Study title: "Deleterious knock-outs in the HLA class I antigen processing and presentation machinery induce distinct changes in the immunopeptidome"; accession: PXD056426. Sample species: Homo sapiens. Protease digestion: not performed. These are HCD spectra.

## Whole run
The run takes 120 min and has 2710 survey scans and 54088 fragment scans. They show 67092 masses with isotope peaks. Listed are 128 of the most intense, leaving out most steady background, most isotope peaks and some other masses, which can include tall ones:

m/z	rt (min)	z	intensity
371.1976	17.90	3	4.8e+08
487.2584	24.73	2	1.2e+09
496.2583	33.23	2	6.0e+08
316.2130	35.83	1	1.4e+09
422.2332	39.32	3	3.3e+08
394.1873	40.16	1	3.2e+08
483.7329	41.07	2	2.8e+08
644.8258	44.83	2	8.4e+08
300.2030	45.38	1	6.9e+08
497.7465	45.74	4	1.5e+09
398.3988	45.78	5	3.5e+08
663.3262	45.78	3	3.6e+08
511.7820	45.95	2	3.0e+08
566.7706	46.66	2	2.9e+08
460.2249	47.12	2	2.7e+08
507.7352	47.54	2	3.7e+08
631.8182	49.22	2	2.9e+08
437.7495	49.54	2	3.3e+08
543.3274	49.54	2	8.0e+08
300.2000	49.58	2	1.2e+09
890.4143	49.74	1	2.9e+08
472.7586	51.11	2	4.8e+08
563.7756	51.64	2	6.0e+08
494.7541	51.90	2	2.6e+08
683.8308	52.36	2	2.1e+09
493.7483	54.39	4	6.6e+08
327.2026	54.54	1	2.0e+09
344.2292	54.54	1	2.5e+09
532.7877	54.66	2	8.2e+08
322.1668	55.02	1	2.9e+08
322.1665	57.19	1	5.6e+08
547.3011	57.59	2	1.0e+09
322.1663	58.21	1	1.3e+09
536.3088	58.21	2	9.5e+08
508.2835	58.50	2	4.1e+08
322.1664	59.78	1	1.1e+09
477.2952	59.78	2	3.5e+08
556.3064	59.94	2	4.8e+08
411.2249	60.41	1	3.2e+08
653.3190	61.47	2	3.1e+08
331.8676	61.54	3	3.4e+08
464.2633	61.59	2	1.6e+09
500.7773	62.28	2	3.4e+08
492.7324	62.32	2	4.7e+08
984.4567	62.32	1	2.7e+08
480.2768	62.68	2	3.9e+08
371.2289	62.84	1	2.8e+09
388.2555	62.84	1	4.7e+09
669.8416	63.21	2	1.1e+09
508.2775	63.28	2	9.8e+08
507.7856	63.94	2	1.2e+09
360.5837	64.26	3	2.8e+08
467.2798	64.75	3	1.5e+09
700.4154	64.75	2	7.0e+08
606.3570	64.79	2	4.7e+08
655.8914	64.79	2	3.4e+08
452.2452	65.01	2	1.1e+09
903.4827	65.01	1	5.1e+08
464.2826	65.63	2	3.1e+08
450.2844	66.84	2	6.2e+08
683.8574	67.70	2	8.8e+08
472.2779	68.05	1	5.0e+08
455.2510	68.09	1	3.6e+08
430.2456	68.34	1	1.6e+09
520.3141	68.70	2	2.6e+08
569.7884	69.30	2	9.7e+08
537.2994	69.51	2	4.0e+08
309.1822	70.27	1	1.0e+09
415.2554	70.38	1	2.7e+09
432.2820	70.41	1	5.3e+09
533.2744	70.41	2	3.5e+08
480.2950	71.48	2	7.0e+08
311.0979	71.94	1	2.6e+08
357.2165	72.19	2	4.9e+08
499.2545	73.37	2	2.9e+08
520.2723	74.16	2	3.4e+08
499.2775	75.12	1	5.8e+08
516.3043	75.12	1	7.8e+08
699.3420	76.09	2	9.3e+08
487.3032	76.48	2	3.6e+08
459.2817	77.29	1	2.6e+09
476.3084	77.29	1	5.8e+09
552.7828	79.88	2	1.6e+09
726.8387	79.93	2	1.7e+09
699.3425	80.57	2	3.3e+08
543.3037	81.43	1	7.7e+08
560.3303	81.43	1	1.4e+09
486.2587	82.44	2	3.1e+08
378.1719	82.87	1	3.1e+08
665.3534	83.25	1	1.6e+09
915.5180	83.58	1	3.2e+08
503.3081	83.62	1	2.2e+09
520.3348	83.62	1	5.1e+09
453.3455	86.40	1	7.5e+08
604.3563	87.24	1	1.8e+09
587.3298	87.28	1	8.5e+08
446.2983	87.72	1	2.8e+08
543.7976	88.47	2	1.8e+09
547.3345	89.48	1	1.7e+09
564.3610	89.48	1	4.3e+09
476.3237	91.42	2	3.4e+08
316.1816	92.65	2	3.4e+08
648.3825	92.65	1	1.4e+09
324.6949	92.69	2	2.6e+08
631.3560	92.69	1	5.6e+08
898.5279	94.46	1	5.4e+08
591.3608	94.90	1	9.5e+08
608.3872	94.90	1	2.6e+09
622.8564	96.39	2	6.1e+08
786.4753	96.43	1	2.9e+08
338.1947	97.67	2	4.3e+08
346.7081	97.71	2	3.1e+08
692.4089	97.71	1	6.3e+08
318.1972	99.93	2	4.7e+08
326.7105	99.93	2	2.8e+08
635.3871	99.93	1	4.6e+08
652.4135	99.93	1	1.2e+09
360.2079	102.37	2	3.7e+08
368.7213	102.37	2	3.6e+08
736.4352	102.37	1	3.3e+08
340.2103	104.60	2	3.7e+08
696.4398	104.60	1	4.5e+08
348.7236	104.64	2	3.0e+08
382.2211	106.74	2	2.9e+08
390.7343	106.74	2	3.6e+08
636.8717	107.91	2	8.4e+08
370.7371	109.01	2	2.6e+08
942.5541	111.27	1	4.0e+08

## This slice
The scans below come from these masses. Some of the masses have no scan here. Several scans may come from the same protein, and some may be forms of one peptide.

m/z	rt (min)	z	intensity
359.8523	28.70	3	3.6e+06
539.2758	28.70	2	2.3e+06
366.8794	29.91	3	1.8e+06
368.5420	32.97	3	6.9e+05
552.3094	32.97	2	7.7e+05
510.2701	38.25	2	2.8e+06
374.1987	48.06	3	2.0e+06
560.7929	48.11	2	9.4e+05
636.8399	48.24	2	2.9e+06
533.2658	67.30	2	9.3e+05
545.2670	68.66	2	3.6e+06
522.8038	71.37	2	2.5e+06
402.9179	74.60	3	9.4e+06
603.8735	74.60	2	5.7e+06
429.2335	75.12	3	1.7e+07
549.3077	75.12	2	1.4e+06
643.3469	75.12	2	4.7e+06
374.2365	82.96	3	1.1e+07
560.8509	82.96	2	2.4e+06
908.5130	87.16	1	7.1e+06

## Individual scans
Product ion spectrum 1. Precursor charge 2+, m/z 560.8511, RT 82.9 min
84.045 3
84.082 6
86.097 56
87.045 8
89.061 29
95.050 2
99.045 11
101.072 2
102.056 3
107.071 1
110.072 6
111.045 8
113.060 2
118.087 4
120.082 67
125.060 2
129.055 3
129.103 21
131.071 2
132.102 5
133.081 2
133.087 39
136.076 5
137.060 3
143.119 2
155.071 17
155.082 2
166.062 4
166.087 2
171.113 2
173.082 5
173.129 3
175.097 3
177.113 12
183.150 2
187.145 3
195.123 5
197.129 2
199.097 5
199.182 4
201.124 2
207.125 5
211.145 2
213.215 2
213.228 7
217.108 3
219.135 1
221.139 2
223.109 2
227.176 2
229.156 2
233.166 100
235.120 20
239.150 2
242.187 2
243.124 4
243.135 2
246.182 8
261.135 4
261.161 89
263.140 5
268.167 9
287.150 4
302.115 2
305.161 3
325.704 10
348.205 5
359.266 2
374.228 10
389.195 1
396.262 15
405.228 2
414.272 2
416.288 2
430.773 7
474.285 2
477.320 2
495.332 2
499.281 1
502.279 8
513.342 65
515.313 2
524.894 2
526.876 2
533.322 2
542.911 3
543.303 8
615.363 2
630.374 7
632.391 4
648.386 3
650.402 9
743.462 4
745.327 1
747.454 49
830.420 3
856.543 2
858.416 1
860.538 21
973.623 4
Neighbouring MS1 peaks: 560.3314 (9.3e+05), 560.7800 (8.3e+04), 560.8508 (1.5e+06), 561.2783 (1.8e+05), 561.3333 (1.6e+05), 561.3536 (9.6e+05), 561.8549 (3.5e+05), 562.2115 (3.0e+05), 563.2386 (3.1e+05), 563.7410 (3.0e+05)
Peak labels: y1 at 118.087; y2 at 246.182; y3 at 359.266; y4 at 416.288; y5 at 513.342; y6 at 650.402; y6++ at 325.704; y7 at 747.454; y7++ at 374.228; y8 at 860.538; y8++ at 430.773; y9 at 973.623; b2 at 261.161; y2-NH3 at 229.156; a2 at 233.166; internal GL-CO at 143.119; internal PG at 155.082; internal GL at 171.113; internal LP-CO at 183.150; internal LL-CO at 199.182; internal PH-CO at 207.125; internal LP at 211.145; internal LL at 227.176; internal PH at 235.120; internal LK at 242.187; internal PGL at 268.167; internal LPH at 348.205; internal PHPG at 389.195; internal PGLK at 396.262; internal HPGL at 405.228; internal PHPGL at 502.279; internal PHPGLK at 630.374; immonium K-NH3 at 84.082; immonium L/I at 86.097; immonium H at 110.072; immonium F at 120.082
Rank 1: FLLPHPGLKV (confidence 0.99)

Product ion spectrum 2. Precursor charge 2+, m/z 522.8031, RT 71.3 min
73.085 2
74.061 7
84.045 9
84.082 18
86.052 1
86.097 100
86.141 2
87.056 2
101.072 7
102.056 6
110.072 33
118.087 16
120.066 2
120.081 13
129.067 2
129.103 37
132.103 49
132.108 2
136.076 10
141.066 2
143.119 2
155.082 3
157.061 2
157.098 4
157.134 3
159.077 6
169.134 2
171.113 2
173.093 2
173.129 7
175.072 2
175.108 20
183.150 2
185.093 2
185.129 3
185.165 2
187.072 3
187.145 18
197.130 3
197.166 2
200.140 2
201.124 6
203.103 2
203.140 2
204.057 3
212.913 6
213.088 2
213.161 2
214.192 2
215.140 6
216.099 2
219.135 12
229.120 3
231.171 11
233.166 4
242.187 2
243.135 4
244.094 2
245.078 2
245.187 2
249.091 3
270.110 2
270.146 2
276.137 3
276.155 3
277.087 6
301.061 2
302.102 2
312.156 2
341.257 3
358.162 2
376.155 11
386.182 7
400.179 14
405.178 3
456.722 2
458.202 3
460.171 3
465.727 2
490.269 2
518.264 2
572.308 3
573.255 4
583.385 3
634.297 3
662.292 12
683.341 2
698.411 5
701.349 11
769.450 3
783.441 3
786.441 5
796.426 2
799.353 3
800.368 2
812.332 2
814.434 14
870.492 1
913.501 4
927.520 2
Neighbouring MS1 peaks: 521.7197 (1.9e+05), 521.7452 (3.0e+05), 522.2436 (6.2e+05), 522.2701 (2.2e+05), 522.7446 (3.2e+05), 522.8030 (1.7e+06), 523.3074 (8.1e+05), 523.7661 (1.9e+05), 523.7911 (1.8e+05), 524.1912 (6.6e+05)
Peak labels: y1 at 118.087; y2 at 175.108; y3 at 276.155; b2 at 242.187; b3 at 341.257; b5 at 583.385; b6 at 698.411; b7 at 769.450; b8 at 870.492; b9 at 927.520; y2-H2O at 157.098; a2 at 214.192; internal ELD at 358.162; immonium T at 74.061; immonium E-H2O at 84.045; immonium K-NH3 at 84.082; immonium L/I at 86.097; immonium E at 102.056
Rank 1: KLVELDATGV (confidence 0.99)

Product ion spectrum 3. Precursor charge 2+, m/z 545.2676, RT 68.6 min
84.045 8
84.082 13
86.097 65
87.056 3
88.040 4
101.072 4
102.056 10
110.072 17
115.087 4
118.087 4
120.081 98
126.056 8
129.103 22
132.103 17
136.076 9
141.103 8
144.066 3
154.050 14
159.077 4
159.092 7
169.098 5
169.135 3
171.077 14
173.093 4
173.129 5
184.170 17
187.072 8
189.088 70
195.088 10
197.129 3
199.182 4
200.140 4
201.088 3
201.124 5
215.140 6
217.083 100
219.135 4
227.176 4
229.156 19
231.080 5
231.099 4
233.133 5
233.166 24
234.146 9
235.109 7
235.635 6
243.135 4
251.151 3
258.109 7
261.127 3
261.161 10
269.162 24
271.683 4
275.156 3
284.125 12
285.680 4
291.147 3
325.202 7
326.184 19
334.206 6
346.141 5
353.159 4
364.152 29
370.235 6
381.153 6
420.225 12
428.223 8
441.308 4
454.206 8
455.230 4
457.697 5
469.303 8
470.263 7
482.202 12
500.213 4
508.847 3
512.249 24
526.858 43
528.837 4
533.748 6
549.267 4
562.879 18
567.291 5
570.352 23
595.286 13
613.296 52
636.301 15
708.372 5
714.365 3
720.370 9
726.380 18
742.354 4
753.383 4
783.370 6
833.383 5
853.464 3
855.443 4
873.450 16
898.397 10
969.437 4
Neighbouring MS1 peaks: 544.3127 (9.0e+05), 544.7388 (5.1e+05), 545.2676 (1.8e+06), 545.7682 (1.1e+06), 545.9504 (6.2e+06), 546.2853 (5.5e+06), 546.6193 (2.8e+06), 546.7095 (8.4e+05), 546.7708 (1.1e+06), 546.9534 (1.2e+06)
Peak labels: y1 at 132.103; y2 at 269.162; y3 at 326.184; y4 at 455.230; y5 at 512.249; y6 at 613.296; y7 at 726.380; y8 at 873.450; b2 at 217.083; b3 at 364.152; y2-H2O at 251.151; y6-H2O at 595.286; y7-H2O at 708.372; y8-H2O at 855.443; y8-H2O++ at 428.223; b3-H2O at 346.141; a2 at 189.088; internal TG at 159.077; internal GE at 187.072; internal GH at 195.088; internal LT-H2O at 197.129; internal LT at 215.140; internal FL-CO at 233.166; internal FL at 261.161; internal GEGH at 381.153; immonium E-H2O at 84.045; immonium L/I at 86.097; immonium E at 102.056; immonium H at 110.072; immonium F at 120.081
Rank 1: SEFLTGEGHL (confidence 0.99)

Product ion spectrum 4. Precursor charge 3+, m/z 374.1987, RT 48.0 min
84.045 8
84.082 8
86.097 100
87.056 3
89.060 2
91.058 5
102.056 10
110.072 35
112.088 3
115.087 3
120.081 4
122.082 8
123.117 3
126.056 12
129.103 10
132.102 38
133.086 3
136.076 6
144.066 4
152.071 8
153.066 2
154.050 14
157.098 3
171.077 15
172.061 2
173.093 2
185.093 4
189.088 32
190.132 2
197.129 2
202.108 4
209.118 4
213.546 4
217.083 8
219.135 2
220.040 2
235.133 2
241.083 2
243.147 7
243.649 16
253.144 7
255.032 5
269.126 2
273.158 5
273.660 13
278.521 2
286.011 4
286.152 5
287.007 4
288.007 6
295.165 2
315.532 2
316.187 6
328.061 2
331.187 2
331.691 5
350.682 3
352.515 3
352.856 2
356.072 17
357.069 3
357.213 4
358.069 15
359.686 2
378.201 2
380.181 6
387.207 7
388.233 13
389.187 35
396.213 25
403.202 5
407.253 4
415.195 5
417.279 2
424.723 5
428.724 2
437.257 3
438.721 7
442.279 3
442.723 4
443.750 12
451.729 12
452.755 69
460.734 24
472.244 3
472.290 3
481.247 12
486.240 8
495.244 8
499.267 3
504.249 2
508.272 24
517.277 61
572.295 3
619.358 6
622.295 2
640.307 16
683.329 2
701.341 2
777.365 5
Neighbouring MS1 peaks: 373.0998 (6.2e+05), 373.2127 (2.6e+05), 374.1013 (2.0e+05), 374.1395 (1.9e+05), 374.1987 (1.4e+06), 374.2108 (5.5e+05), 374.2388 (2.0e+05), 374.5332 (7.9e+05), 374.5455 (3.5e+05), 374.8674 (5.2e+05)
Peak labels: y1 at 132.102; y2 at 219.135; y3 at 316.187; y4 at 472.290; y5 at 619.358; y6++ at 388.233; y7++ at 452.755; y8++ at 517.277; b2 at 217.083; b6++ at 403.202; b7++ at 451.729; b8++ at 495.244; y7-H2O++ at 443.750; y8-H2O++ at 508.272; b7-H2O++ at 442.723; b8-H2O++ at 486.240; a2 at 189.088; internal PS-CO at 157.098; internal PS at 185.093; internal ER at 286.152; internal EER at 415.195; immonium E-H2O at 84.045; immonium L/I at 86.097; immonium E at 102.056; immonium R-NH3 at 112.088; immonium F at 120.081
Rank 1: SEERFRPSL (confidence 0.99)

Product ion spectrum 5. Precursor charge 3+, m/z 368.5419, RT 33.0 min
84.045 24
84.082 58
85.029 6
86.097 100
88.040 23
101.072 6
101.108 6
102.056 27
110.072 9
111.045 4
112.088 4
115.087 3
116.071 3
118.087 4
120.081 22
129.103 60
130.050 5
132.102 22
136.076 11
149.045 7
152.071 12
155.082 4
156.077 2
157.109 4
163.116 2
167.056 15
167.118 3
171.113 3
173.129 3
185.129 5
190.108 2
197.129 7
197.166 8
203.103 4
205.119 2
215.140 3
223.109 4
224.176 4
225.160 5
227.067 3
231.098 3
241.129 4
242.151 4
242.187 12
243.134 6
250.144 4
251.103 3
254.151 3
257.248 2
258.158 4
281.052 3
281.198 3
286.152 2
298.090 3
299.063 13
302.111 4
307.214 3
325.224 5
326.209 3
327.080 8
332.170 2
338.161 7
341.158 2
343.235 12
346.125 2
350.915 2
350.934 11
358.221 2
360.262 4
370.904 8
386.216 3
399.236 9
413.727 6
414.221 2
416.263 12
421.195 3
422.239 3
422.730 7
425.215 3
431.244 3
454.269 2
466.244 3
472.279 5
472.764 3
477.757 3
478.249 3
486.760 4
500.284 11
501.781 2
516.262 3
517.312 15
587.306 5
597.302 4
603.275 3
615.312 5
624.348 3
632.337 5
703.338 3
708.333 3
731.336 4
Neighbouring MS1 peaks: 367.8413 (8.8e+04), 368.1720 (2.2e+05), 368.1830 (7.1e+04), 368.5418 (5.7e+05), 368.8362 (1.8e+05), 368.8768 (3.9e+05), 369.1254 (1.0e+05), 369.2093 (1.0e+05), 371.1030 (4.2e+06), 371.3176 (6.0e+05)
Peak labels: y1 at 132.102; y3 at 416.263; y4 at 517.312; y5 at 632.337; b2 at 242.187; b3 at 343.235; b4 at 472.279; b5 at 587.306; b7++ at 422.730; b8++ at 486.760; y2-H2O at 242.151; y2-NH3 at 243.134; y3-NH3 at 399.236; y4-NH3 at 500.284; y5-NH3 at 615.312; b2-H2O at 224.176; b2-NH3 at 225.160; b3-H2O at 325.224; b3-NH3 at 326.209; b3-H2O++ at 163.116; b4-H2O at 454.269; b7-H2O++ at 413.727; b7-NH3++ at 414.221; b8-H2O++ at 477.757; b8-NH3++ at 478.249; a1 at 101.108; internal TED at 346.125; internal TRQ at 386.216; immonium E-H2O at 84.045; immonium K-NH3 at 84.082; immonium L/I at 86.097; immonium D at 88.040; immonium Q at 101.072; immonium E at 102.056; immonium R-NH3 at 112.088
Rank 1: KLTEDTRQL (confidence 0.99)

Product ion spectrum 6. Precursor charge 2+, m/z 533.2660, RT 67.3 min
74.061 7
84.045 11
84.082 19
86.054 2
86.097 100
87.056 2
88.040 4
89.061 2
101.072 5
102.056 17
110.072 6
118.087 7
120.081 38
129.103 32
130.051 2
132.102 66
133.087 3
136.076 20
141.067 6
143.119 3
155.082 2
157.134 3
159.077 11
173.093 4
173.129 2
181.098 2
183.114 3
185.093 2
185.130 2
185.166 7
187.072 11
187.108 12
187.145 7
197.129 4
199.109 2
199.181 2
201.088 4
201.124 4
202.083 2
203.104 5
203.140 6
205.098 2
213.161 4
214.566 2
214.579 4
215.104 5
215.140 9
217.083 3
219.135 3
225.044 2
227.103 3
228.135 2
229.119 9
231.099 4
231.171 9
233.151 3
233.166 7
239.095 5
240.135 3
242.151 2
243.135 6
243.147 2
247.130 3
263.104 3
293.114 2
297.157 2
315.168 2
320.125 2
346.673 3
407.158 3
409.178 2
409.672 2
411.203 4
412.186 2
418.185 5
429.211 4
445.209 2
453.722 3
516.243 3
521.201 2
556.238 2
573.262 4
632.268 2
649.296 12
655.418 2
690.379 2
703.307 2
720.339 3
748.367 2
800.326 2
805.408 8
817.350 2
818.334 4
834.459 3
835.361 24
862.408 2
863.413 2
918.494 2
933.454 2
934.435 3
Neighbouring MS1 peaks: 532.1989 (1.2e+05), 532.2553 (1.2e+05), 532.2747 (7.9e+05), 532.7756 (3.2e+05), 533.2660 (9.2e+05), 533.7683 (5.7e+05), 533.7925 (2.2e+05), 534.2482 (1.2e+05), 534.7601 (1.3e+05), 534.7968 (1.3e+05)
Peak labels: y1 at 132.102; y2 at 231.171; b2 at 187.072; b3 at 315.168; b4 at 429.211; b5 at 516.243; b6 at 573.262; b7 at 720.339; b8 at 835.361; b8++ at 418.185; b9 at 934.435; y2-H2O at 213.161; b3-H2O at 297.157; b4-H2O at 411.203; b4-NH3 at 412.186; b6-NH3 at 556.238; b7-NH3 at 703.307; b8-H2O at 817.350; b8-NH3 at 818.334; b8-H2O++ at 409.178; b8-NH3++ at 409.672; a2 at 159.077; internal DV-CO at 187.108; internal NS at 202.083; internal GF at 205.098; internal DV at 215.104; internal KN at 243.147; internal FD at 263.104; internal GFD at 320.125; internal SGFD at 407.158; immonium E-H2O at 84.045; immonium K-NH3 at 84.082; immonium L/I at 86.097; immonium N at 87.056; immonium D at 88.040; immonium E at 102.056; immonium F at 120.081
Rank 1: GEKNSGFDVL (confidence 0.99)

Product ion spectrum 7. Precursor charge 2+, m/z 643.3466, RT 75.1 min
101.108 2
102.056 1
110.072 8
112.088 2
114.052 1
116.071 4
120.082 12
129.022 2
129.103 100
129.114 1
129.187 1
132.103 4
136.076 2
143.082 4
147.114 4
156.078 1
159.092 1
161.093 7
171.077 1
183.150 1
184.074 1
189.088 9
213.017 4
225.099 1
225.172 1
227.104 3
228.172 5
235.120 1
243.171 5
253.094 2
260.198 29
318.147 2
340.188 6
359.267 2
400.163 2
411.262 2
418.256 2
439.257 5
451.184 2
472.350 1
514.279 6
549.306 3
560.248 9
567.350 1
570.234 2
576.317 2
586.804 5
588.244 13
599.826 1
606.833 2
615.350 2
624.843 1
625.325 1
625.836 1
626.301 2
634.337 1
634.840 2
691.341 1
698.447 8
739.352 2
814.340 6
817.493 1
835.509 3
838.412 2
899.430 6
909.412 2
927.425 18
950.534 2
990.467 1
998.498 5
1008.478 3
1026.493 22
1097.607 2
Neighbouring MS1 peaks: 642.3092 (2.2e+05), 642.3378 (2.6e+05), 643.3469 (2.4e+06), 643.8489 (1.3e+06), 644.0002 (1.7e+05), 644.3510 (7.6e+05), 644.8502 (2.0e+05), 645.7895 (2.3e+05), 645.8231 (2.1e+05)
Peak labels: y1 at 132.103; y2 at 260.198; y3 at 359.267; y4 at 472.350; y6 at 698.447; y7 at 835.509; y7++ at 418.256; y8 at 950.534; y9 at 1097.607; y9++ at 549.306; y10++ at 599.826; b2 at 189.088; b4 at 451.184; b5 at 588.244; b7 at 814.340; b8 at 927.425; b9 at 1026.493; y2-NH3 at 243.171; y7-H2O at 817.493; b2-H2O at 171.077; b3-H2O at 318.147; b5-H2O at 570.234; b8-H2O at 909.412; b9-H2O at 1008.478; a2 at 161.093; a5 at 560.248; a8 at 899.430; a9 at 998.498; parent-H2O++ at 634.337; internal DH-CO at 225.099; internal PE at 227.104; internal VK at 228.172; internal HP at 235.120; internal DH at 253.094; internal PEL at 340.188; internal FDH at 400.163; internal PELV at 439.257; internal PELVK at 567.350; immonium K at 101.108; immonium E at 102.056; immonium H at 110.072; immonium F at 120.082; parent-H2O++ isotope at 634.840
Rank 1: STFDHPELVKL (confidence 0.99)

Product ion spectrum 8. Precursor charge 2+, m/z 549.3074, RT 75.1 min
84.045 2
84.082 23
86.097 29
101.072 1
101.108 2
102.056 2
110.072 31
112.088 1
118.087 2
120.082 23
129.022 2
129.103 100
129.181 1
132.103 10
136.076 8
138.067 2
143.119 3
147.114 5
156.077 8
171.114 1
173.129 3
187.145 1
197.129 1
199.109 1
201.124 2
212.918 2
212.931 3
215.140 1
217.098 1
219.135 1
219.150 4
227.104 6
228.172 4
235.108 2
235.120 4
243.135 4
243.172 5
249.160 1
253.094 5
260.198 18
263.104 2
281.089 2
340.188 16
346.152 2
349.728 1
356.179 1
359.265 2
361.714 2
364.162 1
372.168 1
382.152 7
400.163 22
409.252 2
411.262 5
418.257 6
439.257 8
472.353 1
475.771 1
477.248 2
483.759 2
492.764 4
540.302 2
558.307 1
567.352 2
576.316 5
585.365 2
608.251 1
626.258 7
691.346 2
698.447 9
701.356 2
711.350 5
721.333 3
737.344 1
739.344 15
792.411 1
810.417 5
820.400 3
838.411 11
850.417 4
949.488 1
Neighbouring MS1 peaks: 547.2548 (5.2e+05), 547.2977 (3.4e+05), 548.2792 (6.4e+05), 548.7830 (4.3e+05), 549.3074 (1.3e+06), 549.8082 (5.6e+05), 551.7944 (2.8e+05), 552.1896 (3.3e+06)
Against scan 7, this peptide measures about 188.08 Da lighter. Shared peaks include that scan's y1, y2, y3, y4, y6 and y7++. Shifted by that mass: that scan's b4 to 263.104 (b2 here), b5 to 400.163 (b3 here), b7 to 626.258 (b5 here), b8 to 739.344 (b6 here), b9 to 838.411 (b7 here).
Peak labels: y1 at 132.103; y2 at 260.198; y3 at 359.265; y4 at 472.353; y6 at 698.447; y6++ at 349.728; y7++ at 418.257; y8++ at 475.771; b2 at 263.104; b3 at 400.163; b5 at 626.258; b6 at 739.344; b7 at 838.411; b8++ at 483.759; y2-NH3 at 243.172; y7-H2O++ at 409.252; b3-H2O at 382.152; b5-H2O at 608.251; b6-H2O at 721.333; b7-H2O at 820.400; b8-NH3 at 949.488; a2 at 235.108; a3 at 372.168; a6 at 711.350; a7 at 810.417; parent-H2O++ at 540.302; internal PE-CO at 199.109; internal EL-CO at 215.140; internal PE at 227.104; internal VK at 228.172; internal HP at 235.120; internal EL at 243.135; internal DH at 253.094; internal PEL at 340.188; internal HPE-H2O at 346.152; internal HPE at 364.162; internal PELV at 439.257; internal HPEL at 477.248; internal PELVK at 567.352; immonium E-H2O at 84.045; immonium K-NH3 at 84.082; immonium L/I at 86.097; immonium K at 101.108; immonium E at 102.056; immonium H at 110.072; immonium F at 120.082
Rank 1: FDHPELVKL (confidence 0.99)

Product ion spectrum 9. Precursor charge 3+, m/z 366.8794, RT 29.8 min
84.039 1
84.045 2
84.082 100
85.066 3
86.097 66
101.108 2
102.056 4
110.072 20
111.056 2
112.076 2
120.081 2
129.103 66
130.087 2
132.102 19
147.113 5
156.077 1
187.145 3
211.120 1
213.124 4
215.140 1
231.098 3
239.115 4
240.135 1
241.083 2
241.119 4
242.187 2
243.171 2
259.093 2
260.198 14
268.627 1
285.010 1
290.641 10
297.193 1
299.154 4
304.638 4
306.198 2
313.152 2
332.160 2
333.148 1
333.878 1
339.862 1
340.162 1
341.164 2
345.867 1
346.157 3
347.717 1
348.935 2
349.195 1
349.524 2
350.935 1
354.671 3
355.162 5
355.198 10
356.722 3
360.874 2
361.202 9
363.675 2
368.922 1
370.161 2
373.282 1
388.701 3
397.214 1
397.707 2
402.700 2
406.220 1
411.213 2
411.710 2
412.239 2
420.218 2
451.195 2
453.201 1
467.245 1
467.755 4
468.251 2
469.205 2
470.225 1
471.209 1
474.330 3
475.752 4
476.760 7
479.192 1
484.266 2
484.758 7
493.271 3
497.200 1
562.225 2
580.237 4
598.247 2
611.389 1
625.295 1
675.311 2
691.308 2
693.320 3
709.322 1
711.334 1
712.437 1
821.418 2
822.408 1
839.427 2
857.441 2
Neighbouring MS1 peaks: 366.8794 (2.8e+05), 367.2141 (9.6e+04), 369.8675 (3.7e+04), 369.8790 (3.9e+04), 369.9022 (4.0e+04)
Peak labels: y1 at 132.102; y2 at 260.198; y3 at 373.282; y3++ at 187.145; y4 at 474.330; y5 at 611.389; y5++ at 306.198; y6 at 712.437; y6++ at 356.722; b5 at 625.295; b5++ at 313.152; b6++ at 363.675; b7 at 839.427; b7++ at 420.218; b8++ at 484.266; y2-H2O at 242.187; y2-NH3 at 243.171; y5-H2O++ at 297.193; y6-H2O++ at 347.717; y7-H2O++ at 412.239; y8-H2O++ at 476.760; b2-H2O at 240.135; b2-NH3 at 241.119; b3-NH3 at 370.161; b4-H2O at 470.225; b4-NH3 at 471.209; b5-NH3++ at 304.638; b6-NH3 at 709.322; b6-H2O++ at 354.671; b6-NH3++ at 355.162; b7-H2O at 821.418; b7-NH3 at 822.408; b7-H2O++ at 411.213; b8-NH3++ at 475.752; a1 at 101.108; parent-H2O+++ at 360.874; parent-NH3+++ at 361.202; internal TH-CO at 211.120; internal TI at 215.140; internal ET at 231.098; internal TH at 239.115; internal EE-H2O at 241.083; internal EE at 259.093; internal THT at 340.162; internal ETHT at 469.205; internal EETH at 497.200; immonium E-H2O at 84.045; immonium K-NH3 at 84.082; immonium L/I at 86.097; immonium E at 102.056; immonium H at 110.072
Rank 1: KEETHTIKL (confidence 0.99)

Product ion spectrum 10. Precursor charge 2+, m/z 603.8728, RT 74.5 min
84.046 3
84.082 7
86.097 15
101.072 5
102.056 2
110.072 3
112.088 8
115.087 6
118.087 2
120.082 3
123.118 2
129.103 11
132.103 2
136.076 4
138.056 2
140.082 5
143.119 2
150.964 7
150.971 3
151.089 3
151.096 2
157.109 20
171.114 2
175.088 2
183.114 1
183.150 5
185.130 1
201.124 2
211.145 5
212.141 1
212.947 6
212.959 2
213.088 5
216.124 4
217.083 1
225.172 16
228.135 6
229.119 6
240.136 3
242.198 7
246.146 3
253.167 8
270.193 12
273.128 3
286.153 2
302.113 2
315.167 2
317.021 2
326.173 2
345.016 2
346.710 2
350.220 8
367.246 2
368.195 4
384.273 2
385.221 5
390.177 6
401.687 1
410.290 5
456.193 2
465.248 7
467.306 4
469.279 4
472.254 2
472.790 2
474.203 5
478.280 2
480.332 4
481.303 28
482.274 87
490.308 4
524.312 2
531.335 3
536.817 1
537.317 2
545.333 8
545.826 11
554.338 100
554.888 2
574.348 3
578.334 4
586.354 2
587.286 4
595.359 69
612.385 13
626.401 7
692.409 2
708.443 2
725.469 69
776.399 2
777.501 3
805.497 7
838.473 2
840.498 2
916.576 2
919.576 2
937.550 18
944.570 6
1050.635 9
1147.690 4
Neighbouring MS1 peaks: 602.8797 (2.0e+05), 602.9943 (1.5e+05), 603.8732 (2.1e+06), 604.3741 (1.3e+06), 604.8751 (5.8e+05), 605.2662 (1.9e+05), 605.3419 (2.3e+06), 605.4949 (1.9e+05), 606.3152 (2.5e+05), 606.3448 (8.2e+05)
Peak labels: y1 at 118.087; y2 at 246.146; y5 at 612.385; y6 at 725.469; y7 at 840.498; y8 at 937.550; y8++ at 469.279; y9 at 1050.635; b2 at 270.193; b3 at 367.246; b4 at 482.274; b5 at 595.359; b6 at 692.409; b6++ at 346.710; b7 at 805.497; b8++ at 481.303; b9++ at 545.333; y2-H2O at 228.135; y2-NH3 at 229.119; y3-NH3 at 385.221; y6-NH3 at 708.443; b2-NH3 at 253.167; b3-NH3 at 350.220; b4-NH3 at 465.248; b5-NH3 at 578.334; b8-NH3 at 944.570; b8-NH3++ at 472.790; b9-NH3++ at 536.817; a2 at 242.198; a7 at 777.501; internal LP-CO at 183.150; internal LP at 211.145; internal PD at 213.088; internal LPD at 326.173; internal IPLR at 480.332; immonium Q-NH3 at 84.046; immonium L/I at 86.097; immonium Q at 101.072; immonium R-NH3 at 112.088; b9-NH3++ isotope at 537.317
Rank 1: RLPDIPLRQV (confidence 0.99)

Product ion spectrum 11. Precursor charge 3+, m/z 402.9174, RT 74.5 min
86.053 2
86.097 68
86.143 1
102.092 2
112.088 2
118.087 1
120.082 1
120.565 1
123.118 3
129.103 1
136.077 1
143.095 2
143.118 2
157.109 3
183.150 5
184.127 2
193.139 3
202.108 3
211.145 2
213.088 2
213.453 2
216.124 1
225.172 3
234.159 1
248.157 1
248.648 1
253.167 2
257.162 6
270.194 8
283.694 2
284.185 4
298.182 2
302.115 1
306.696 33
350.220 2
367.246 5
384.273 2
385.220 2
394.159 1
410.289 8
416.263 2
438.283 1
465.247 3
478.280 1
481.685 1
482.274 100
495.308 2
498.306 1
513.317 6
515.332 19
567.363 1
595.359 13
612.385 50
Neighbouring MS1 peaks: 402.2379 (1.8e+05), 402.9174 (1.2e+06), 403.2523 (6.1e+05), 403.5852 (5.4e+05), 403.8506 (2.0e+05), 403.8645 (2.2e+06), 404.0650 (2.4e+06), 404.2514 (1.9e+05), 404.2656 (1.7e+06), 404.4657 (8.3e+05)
The same neutral mass as scan 10, in a different charge state and at about the same time. Shared peaks include scan 10's b2, b3, b4, b5, y1 and y5.
Peak labels: y1 at 118.087; y4 at 515.332; y5 at 612.385; y5++ at 306.696; b2 at 270.194; b3 at 367.246; b3++ at 184.127; b4 at 482.274; b5 at 595.359; b5++ at 298.182; y3-NH3 at 385.220; y4-NH3 at 498.306; b2-NH3 at 253.167; b3-NH3 at 350.220; b4-NH3 at 465.247; a5 at 567.363; internal LP-CO at 183.150; internal LP at 211.145; internal PD at 213.088; internal PLRQ at 495.308; immonium L/I at 86.097; immonium R-NH3 at 112.088
Rank 1: RLPDIPLRQV (confidence 0.99)

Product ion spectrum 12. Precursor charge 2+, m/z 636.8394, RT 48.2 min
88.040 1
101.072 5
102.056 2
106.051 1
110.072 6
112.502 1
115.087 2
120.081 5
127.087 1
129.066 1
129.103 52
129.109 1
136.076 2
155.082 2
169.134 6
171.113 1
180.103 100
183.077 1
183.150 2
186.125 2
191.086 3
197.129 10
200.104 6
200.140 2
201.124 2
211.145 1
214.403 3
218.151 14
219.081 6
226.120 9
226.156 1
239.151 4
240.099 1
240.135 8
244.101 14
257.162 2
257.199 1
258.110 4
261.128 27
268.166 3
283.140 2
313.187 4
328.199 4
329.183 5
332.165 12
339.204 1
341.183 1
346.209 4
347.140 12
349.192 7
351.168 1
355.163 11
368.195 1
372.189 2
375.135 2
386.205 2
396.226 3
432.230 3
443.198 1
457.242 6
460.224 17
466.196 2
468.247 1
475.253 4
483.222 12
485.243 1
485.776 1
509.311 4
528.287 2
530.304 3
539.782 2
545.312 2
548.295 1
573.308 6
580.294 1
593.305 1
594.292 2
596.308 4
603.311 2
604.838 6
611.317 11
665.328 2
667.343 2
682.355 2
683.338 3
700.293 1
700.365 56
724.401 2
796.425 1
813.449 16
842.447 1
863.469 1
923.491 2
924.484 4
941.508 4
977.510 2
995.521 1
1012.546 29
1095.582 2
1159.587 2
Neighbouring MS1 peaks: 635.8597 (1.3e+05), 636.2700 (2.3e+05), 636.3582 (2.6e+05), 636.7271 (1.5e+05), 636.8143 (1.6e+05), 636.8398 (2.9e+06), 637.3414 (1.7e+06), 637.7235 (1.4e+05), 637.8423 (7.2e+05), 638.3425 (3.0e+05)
Peak labels: y2 at 218.151; y3 at 346.209; y4 at 475.253; y5 at 603.311; y6 at 700.365; y7 at 813.449; y8 at 941.508; y9 at 1012.546; y10 at 1159.587; y10++ at 580.294; b2 at 261.128; b3 at 332.165; b4 at 460.224; b5 at 573.308; y2-H2O at 200.140; y2-NH3 at 201.124; y3-H2O at 328.199; y3-NH3 at 329.183; y4-H2O at 457.242; y6-H2O at 682.355; y6-NH3 at 683.338; y7-NH3 at 796.425; y8-H2O at 923.491; y8-NH3 at 924.484; y9-NH3 at 995.521; y10-CH4SO at 1095.582; y10-CH4SO++ at 548.295; b2-CH4SO at 197.129; b3-CH4SO at 268.166; b4-CH4SO at 396.226; b4-NH3 at 443.198; b5-CH4SO at 509.311; b8-CH4SO at 863.469; a4 at 432.230; a5 at 545.312; parent-CH4SO++ at 604.838; internal AQL at 313.187; internal QLP at 339.204; internal M(ox)AQ at 347.140; internal PQE at 355.163; internal EQK-H2O at 368.195; internal EQK at 386.205; internal LPQE at 468.247; internal PQEQ at 483.222; internal PQEQK at 611.317; immonium Q at 101.072; immonium E at 102.056
Rank 1: IM(ox)AQLPQEQKA (confidence 0.99)

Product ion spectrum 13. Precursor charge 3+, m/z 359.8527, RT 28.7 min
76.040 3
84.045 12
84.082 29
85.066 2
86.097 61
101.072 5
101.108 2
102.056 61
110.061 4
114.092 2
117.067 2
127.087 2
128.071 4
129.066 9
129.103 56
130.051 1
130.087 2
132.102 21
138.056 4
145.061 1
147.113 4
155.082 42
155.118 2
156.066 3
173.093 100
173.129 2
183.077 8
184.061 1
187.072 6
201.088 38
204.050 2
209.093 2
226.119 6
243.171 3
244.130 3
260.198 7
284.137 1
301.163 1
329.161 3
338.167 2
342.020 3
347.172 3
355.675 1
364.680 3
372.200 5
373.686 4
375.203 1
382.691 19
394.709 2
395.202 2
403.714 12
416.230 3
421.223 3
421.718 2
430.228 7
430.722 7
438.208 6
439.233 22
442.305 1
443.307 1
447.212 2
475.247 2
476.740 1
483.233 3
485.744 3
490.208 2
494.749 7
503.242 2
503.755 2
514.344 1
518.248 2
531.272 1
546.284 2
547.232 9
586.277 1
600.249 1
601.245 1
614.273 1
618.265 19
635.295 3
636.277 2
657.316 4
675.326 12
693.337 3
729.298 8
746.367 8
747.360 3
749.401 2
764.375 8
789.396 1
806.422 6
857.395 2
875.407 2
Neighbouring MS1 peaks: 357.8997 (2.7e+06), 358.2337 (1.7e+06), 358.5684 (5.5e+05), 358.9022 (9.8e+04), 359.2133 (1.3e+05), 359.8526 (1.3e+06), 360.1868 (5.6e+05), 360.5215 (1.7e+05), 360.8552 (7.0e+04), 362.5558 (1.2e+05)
Peak labels: y1 at 132.102; y2 at 260.198; y6 at 749.401; y6++ at 375.203; y7 at 806.422; y7++ at 403.714; y8++ at 439.233; y9++ at 503.755; b2 at 201.088; y1-H2O at 114.092; y2-NH3 at 243.171; y7-NH3 at 789.396; y7-H2O++ at 394.709; y7-NH3++ at 395.202; y8-H2O++ at 430.228; y8-NH3++ at 430.722; y9-H2O++ at 494.749; b2-H2O at 183.077; a2 at 173.093; a3 at 244.130; internal AG-CO at 101.072; internal GS-CO at 117.067; internal AG at 129.066; internal GS at 145.061; internal GSR at 301.163; internal AGSR at 372.200; internal SRMD at 490.208; internal RMDK at 531.272; immonium E-H2O at 84.045; immonium K-NH3 at 84.082; immonium L/I at 86.097; immonium K at 101.108; immonium E at 102.056
Rank 1: AEAGSRMDKL (confidence 0.99)

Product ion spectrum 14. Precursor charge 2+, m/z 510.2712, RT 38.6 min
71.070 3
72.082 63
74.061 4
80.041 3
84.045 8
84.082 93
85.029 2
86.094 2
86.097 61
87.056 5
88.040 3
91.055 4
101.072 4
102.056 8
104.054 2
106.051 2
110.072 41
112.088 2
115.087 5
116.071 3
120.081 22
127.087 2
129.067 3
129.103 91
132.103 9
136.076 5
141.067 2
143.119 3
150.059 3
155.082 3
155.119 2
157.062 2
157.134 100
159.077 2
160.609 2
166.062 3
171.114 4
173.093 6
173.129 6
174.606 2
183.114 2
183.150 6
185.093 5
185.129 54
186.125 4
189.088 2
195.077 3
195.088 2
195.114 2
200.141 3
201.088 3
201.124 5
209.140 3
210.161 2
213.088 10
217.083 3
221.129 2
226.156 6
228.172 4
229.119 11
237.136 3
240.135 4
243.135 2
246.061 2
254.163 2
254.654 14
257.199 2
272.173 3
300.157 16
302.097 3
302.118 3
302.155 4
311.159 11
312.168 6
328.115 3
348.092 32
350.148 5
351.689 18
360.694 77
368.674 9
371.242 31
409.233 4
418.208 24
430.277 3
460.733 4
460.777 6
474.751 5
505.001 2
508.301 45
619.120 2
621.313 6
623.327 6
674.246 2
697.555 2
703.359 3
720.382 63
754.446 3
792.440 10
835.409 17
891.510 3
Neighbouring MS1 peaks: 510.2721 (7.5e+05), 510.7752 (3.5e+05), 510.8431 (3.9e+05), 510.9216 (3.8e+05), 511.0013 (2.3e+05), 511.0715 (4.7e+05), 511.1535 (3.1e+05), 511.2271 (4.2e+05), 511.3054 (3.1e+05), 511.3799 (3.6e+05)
Peak labels: y3 at 371.242; y4 at 508.301; y4++ at 254.654; y5 at 623.327; y5++ at 312.168; y6 at 720.382; y6++ at 360.694; y7 at 835.409; y7++ at 418.208; y8++ at 474.751; b2 at 185.129; b3 at 300.157; y6-NH3 at 703.359; y6-H2O++ at 351.689; a2 at 157.134; internal DP-CO at 185.093; internal LD-CO at 201.124; internal DP at 213.088; internal LD at 229.119; internal PR at 254.163; internal DPD at 328.115; internal PDH at 350.148; immonium V at 72.082; immonium L/I at 86.097; immonium D at 88.040; immonium H at 110.072; immonium R-NH3 at 112.088
Rank 1: ALDPDHPRV (confidence 0.99)

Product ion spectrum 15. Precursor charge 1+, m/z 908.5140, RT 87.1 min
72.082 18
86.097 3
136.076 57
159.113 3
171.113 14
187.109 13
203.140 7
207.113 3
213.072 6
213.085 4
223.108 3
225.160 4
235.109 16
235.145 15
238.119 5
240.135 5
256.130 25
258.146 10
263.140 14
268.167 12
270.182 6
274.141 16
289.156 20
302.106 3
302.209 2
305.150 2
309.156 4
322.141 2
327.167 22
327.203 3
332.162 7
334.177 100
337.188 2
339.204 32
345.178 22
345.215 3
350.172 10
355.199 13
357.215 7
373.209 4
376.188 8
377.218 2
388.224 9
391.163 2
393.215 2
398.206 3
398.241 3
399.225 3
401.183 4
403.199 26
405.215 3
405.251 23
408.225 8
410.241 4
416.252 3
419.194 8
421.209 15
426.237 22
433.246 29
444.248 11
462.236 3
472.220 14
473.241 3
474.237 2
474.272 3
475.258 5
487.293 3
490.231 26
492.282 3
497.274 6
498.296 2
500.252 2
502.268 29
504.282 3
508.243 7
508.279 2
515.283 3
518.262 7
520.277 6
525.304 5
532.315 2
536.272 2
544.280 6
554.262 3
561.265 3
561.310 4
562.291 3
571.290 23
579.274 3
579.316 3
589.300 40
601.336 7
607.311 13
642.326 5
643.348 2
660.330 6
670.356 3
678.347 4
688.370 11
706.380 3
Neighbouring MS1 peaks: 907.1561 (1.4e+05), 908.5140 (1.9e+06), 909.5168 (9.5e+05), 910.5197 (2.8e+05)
Peak labels: y2 at 203.140; y3 at 302.209; b2 at 171.113; b3 at 334.177; b4 at 433.246; b5 at 520.277; b6 at 607.311; b7 at 706.380; b5-H2O at 502.268; b6-H2O at 589.300; b7-H2O at 688.370; a4 at 405.251; a5 at 492.282; a6 at 579.316; internal SVA-H2O at 240.135; internal VSS-H2O at 256.130; internal SVA at 258.146; internal VSS at 274.141; internal YVS-H2O at 332.162; internal SSVA at 345.178; internal YVS at 350.172; internal VSSV at 373.209; internal AYVS at 421.209; immonium V at 72.082; immonium L/I at 86.097; immonium Y at 136.076
Rank 1: VAYVSSVAL (confidence 0.95)

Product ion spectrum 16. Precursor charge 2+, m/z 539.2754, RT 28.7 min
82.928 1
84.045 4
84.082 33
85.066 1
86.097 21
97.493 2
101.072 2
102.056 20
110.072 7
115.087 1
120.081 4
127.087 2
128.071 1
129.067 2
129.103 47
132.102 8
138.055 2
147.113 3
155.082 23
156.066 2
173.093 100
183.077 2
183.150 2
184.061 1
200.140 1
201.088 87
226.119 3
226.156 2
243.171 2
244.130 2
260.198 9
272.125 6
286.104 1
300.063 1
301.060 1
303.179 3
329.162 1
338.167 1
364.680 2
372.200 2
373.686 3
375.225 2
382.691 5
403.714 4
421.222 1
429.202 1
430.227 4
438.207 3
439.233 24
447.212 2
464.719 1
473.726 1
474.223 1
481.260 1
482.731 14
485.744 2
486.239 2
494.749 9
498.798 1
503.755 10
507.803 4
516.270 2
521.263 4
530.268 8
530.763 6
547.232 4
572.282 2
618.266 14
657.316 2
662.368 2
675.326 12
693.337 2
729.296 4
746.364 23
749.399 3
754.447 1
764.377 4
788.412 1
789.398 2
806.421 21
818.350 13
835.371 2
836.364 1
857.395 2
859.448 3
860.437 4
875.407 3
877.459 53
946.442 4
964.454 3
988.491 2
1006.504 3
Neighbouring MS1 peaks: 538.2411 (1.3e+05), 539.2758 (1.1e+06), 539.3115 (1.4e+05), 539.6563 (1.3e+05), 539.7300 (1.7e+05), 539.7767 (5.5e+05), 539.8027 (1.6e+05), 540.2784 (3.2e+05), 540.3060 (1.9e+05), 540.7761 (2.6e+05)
Same neutral mass as scan 13, at another charge and at about the same time. The peaks in common include scan 13's b2, y1, y2, y6, y7, y7++, y8++ and y9++.
Peak labels: y1 at 132.102; y2 at 260.198; y3 at 375.225; y5 at 662.368; y6 at 749.399; y7 at 806.421; y7++ at 403.714; y8 at 877.459; y8++ at 439.233; y9 at 1006.504; y9++ at 503.755; b2 at 201.088; b3 at 272.125; b6 at 572.282; b8 at 818.350; b9 at 946.442; b9++ at 473.726; y2-NH3 at 243.171; y7-H2O at 788.412; y7-NH3 at 789.398; y8-H2O at 859.448; y8-NH3 at 860.437; y8-H2O++ at 430.227; y9-H2O at 988.491; y9-H2O++ at 494.749; b2-H2O at 183.077; b9-H2O++ at 464.719; a2 at 173.093; a3 at 244.130; parent-H2O++ at 530.268; parent-NH3++ at 530.763; internal AG-CO at 101.072; internal AG at 129.067; internal AGSR at 372.200; immonium E-H2O at 84.045; immonium K-NH3 at 84.082; immonium L/I at 86.097; immonium E at 102.056
Rank 1: AEAGSRMDKL (confidence 0.99)

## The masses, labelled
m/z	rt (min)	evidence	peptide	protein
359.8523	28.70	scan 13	AEAGSRMDKL	CTNNA1 (or a close relative)
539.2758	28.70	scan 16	AEAGSRMDKL	CTNNA1 (or a close relative)
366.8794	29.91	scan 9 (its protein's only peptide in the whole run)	KEETHTIKL	ZNF287 (rests on one peptide)
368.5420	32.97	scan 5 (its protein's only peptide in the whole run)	KLTEDTRQL	LSM7 (rests on one peptide)
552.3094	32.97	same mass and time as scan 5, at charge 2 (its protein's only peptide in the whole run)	KLTEDTRQL	LSM7 (rests on one peptide)
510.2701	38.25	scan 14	ALDPDHPRV	NPHP3
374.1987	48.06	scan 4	SEERFRPSL	CTNNA1
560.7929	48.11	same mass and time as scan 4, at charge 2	SEERFRPSL	CTNNA1
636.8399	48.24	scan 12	IM(ox)AQLPQEQKA	CTNNA1
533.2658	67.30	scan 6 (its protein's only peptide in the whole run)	GEKNSGFDVL	FCHO2 (rests on one peptide)
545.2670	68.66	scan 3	SEFLTGEGHL	ZYG11B
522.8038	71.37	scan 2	KLVELDATGV	ZYG11B
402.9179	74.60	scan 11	RLPDIPLRQV	INTS8
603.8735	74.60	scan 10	RLPDIPLRQV	INTS8
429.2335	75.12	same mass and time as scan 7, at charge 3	STFDHPELVKL	CCT2
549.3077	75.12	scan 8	FDHPELVKL	CCT2
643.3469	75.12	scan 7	STFDHPELVKL	CCT2
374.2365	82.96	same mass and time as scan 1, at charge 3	FLLPHPGLKV	ATL2 (or a close relative)
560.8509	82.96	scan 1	FLLPHPGLKV	ATL2 (or a close relative)
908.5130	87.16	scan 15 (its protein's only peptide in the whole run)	VAYVSSVAL	CNPPD1 (rests on one peptide)

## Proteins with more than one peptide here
- Scans 2 and 3: 2 peptides of Protein zyg-11 homolog B (ZYG11B, Q9C0D3). These scans cover residues 106-115 and 307-316 of its 744 residues.
- Scans 4, 12, 13 and 16: 3 peptides of Catenin alpha-1 (CTNNA1, P35221). These scans cover residues 297-305, 672-682 and 750-759 of its 906 residues. 1 of the peptides could also come from a close relative.
- Scans 7 and 8: 2 peptides of T-complex protein 1 subunit beta (CCT2, P78371). These scans cover residues 333-343 of its 535 residues.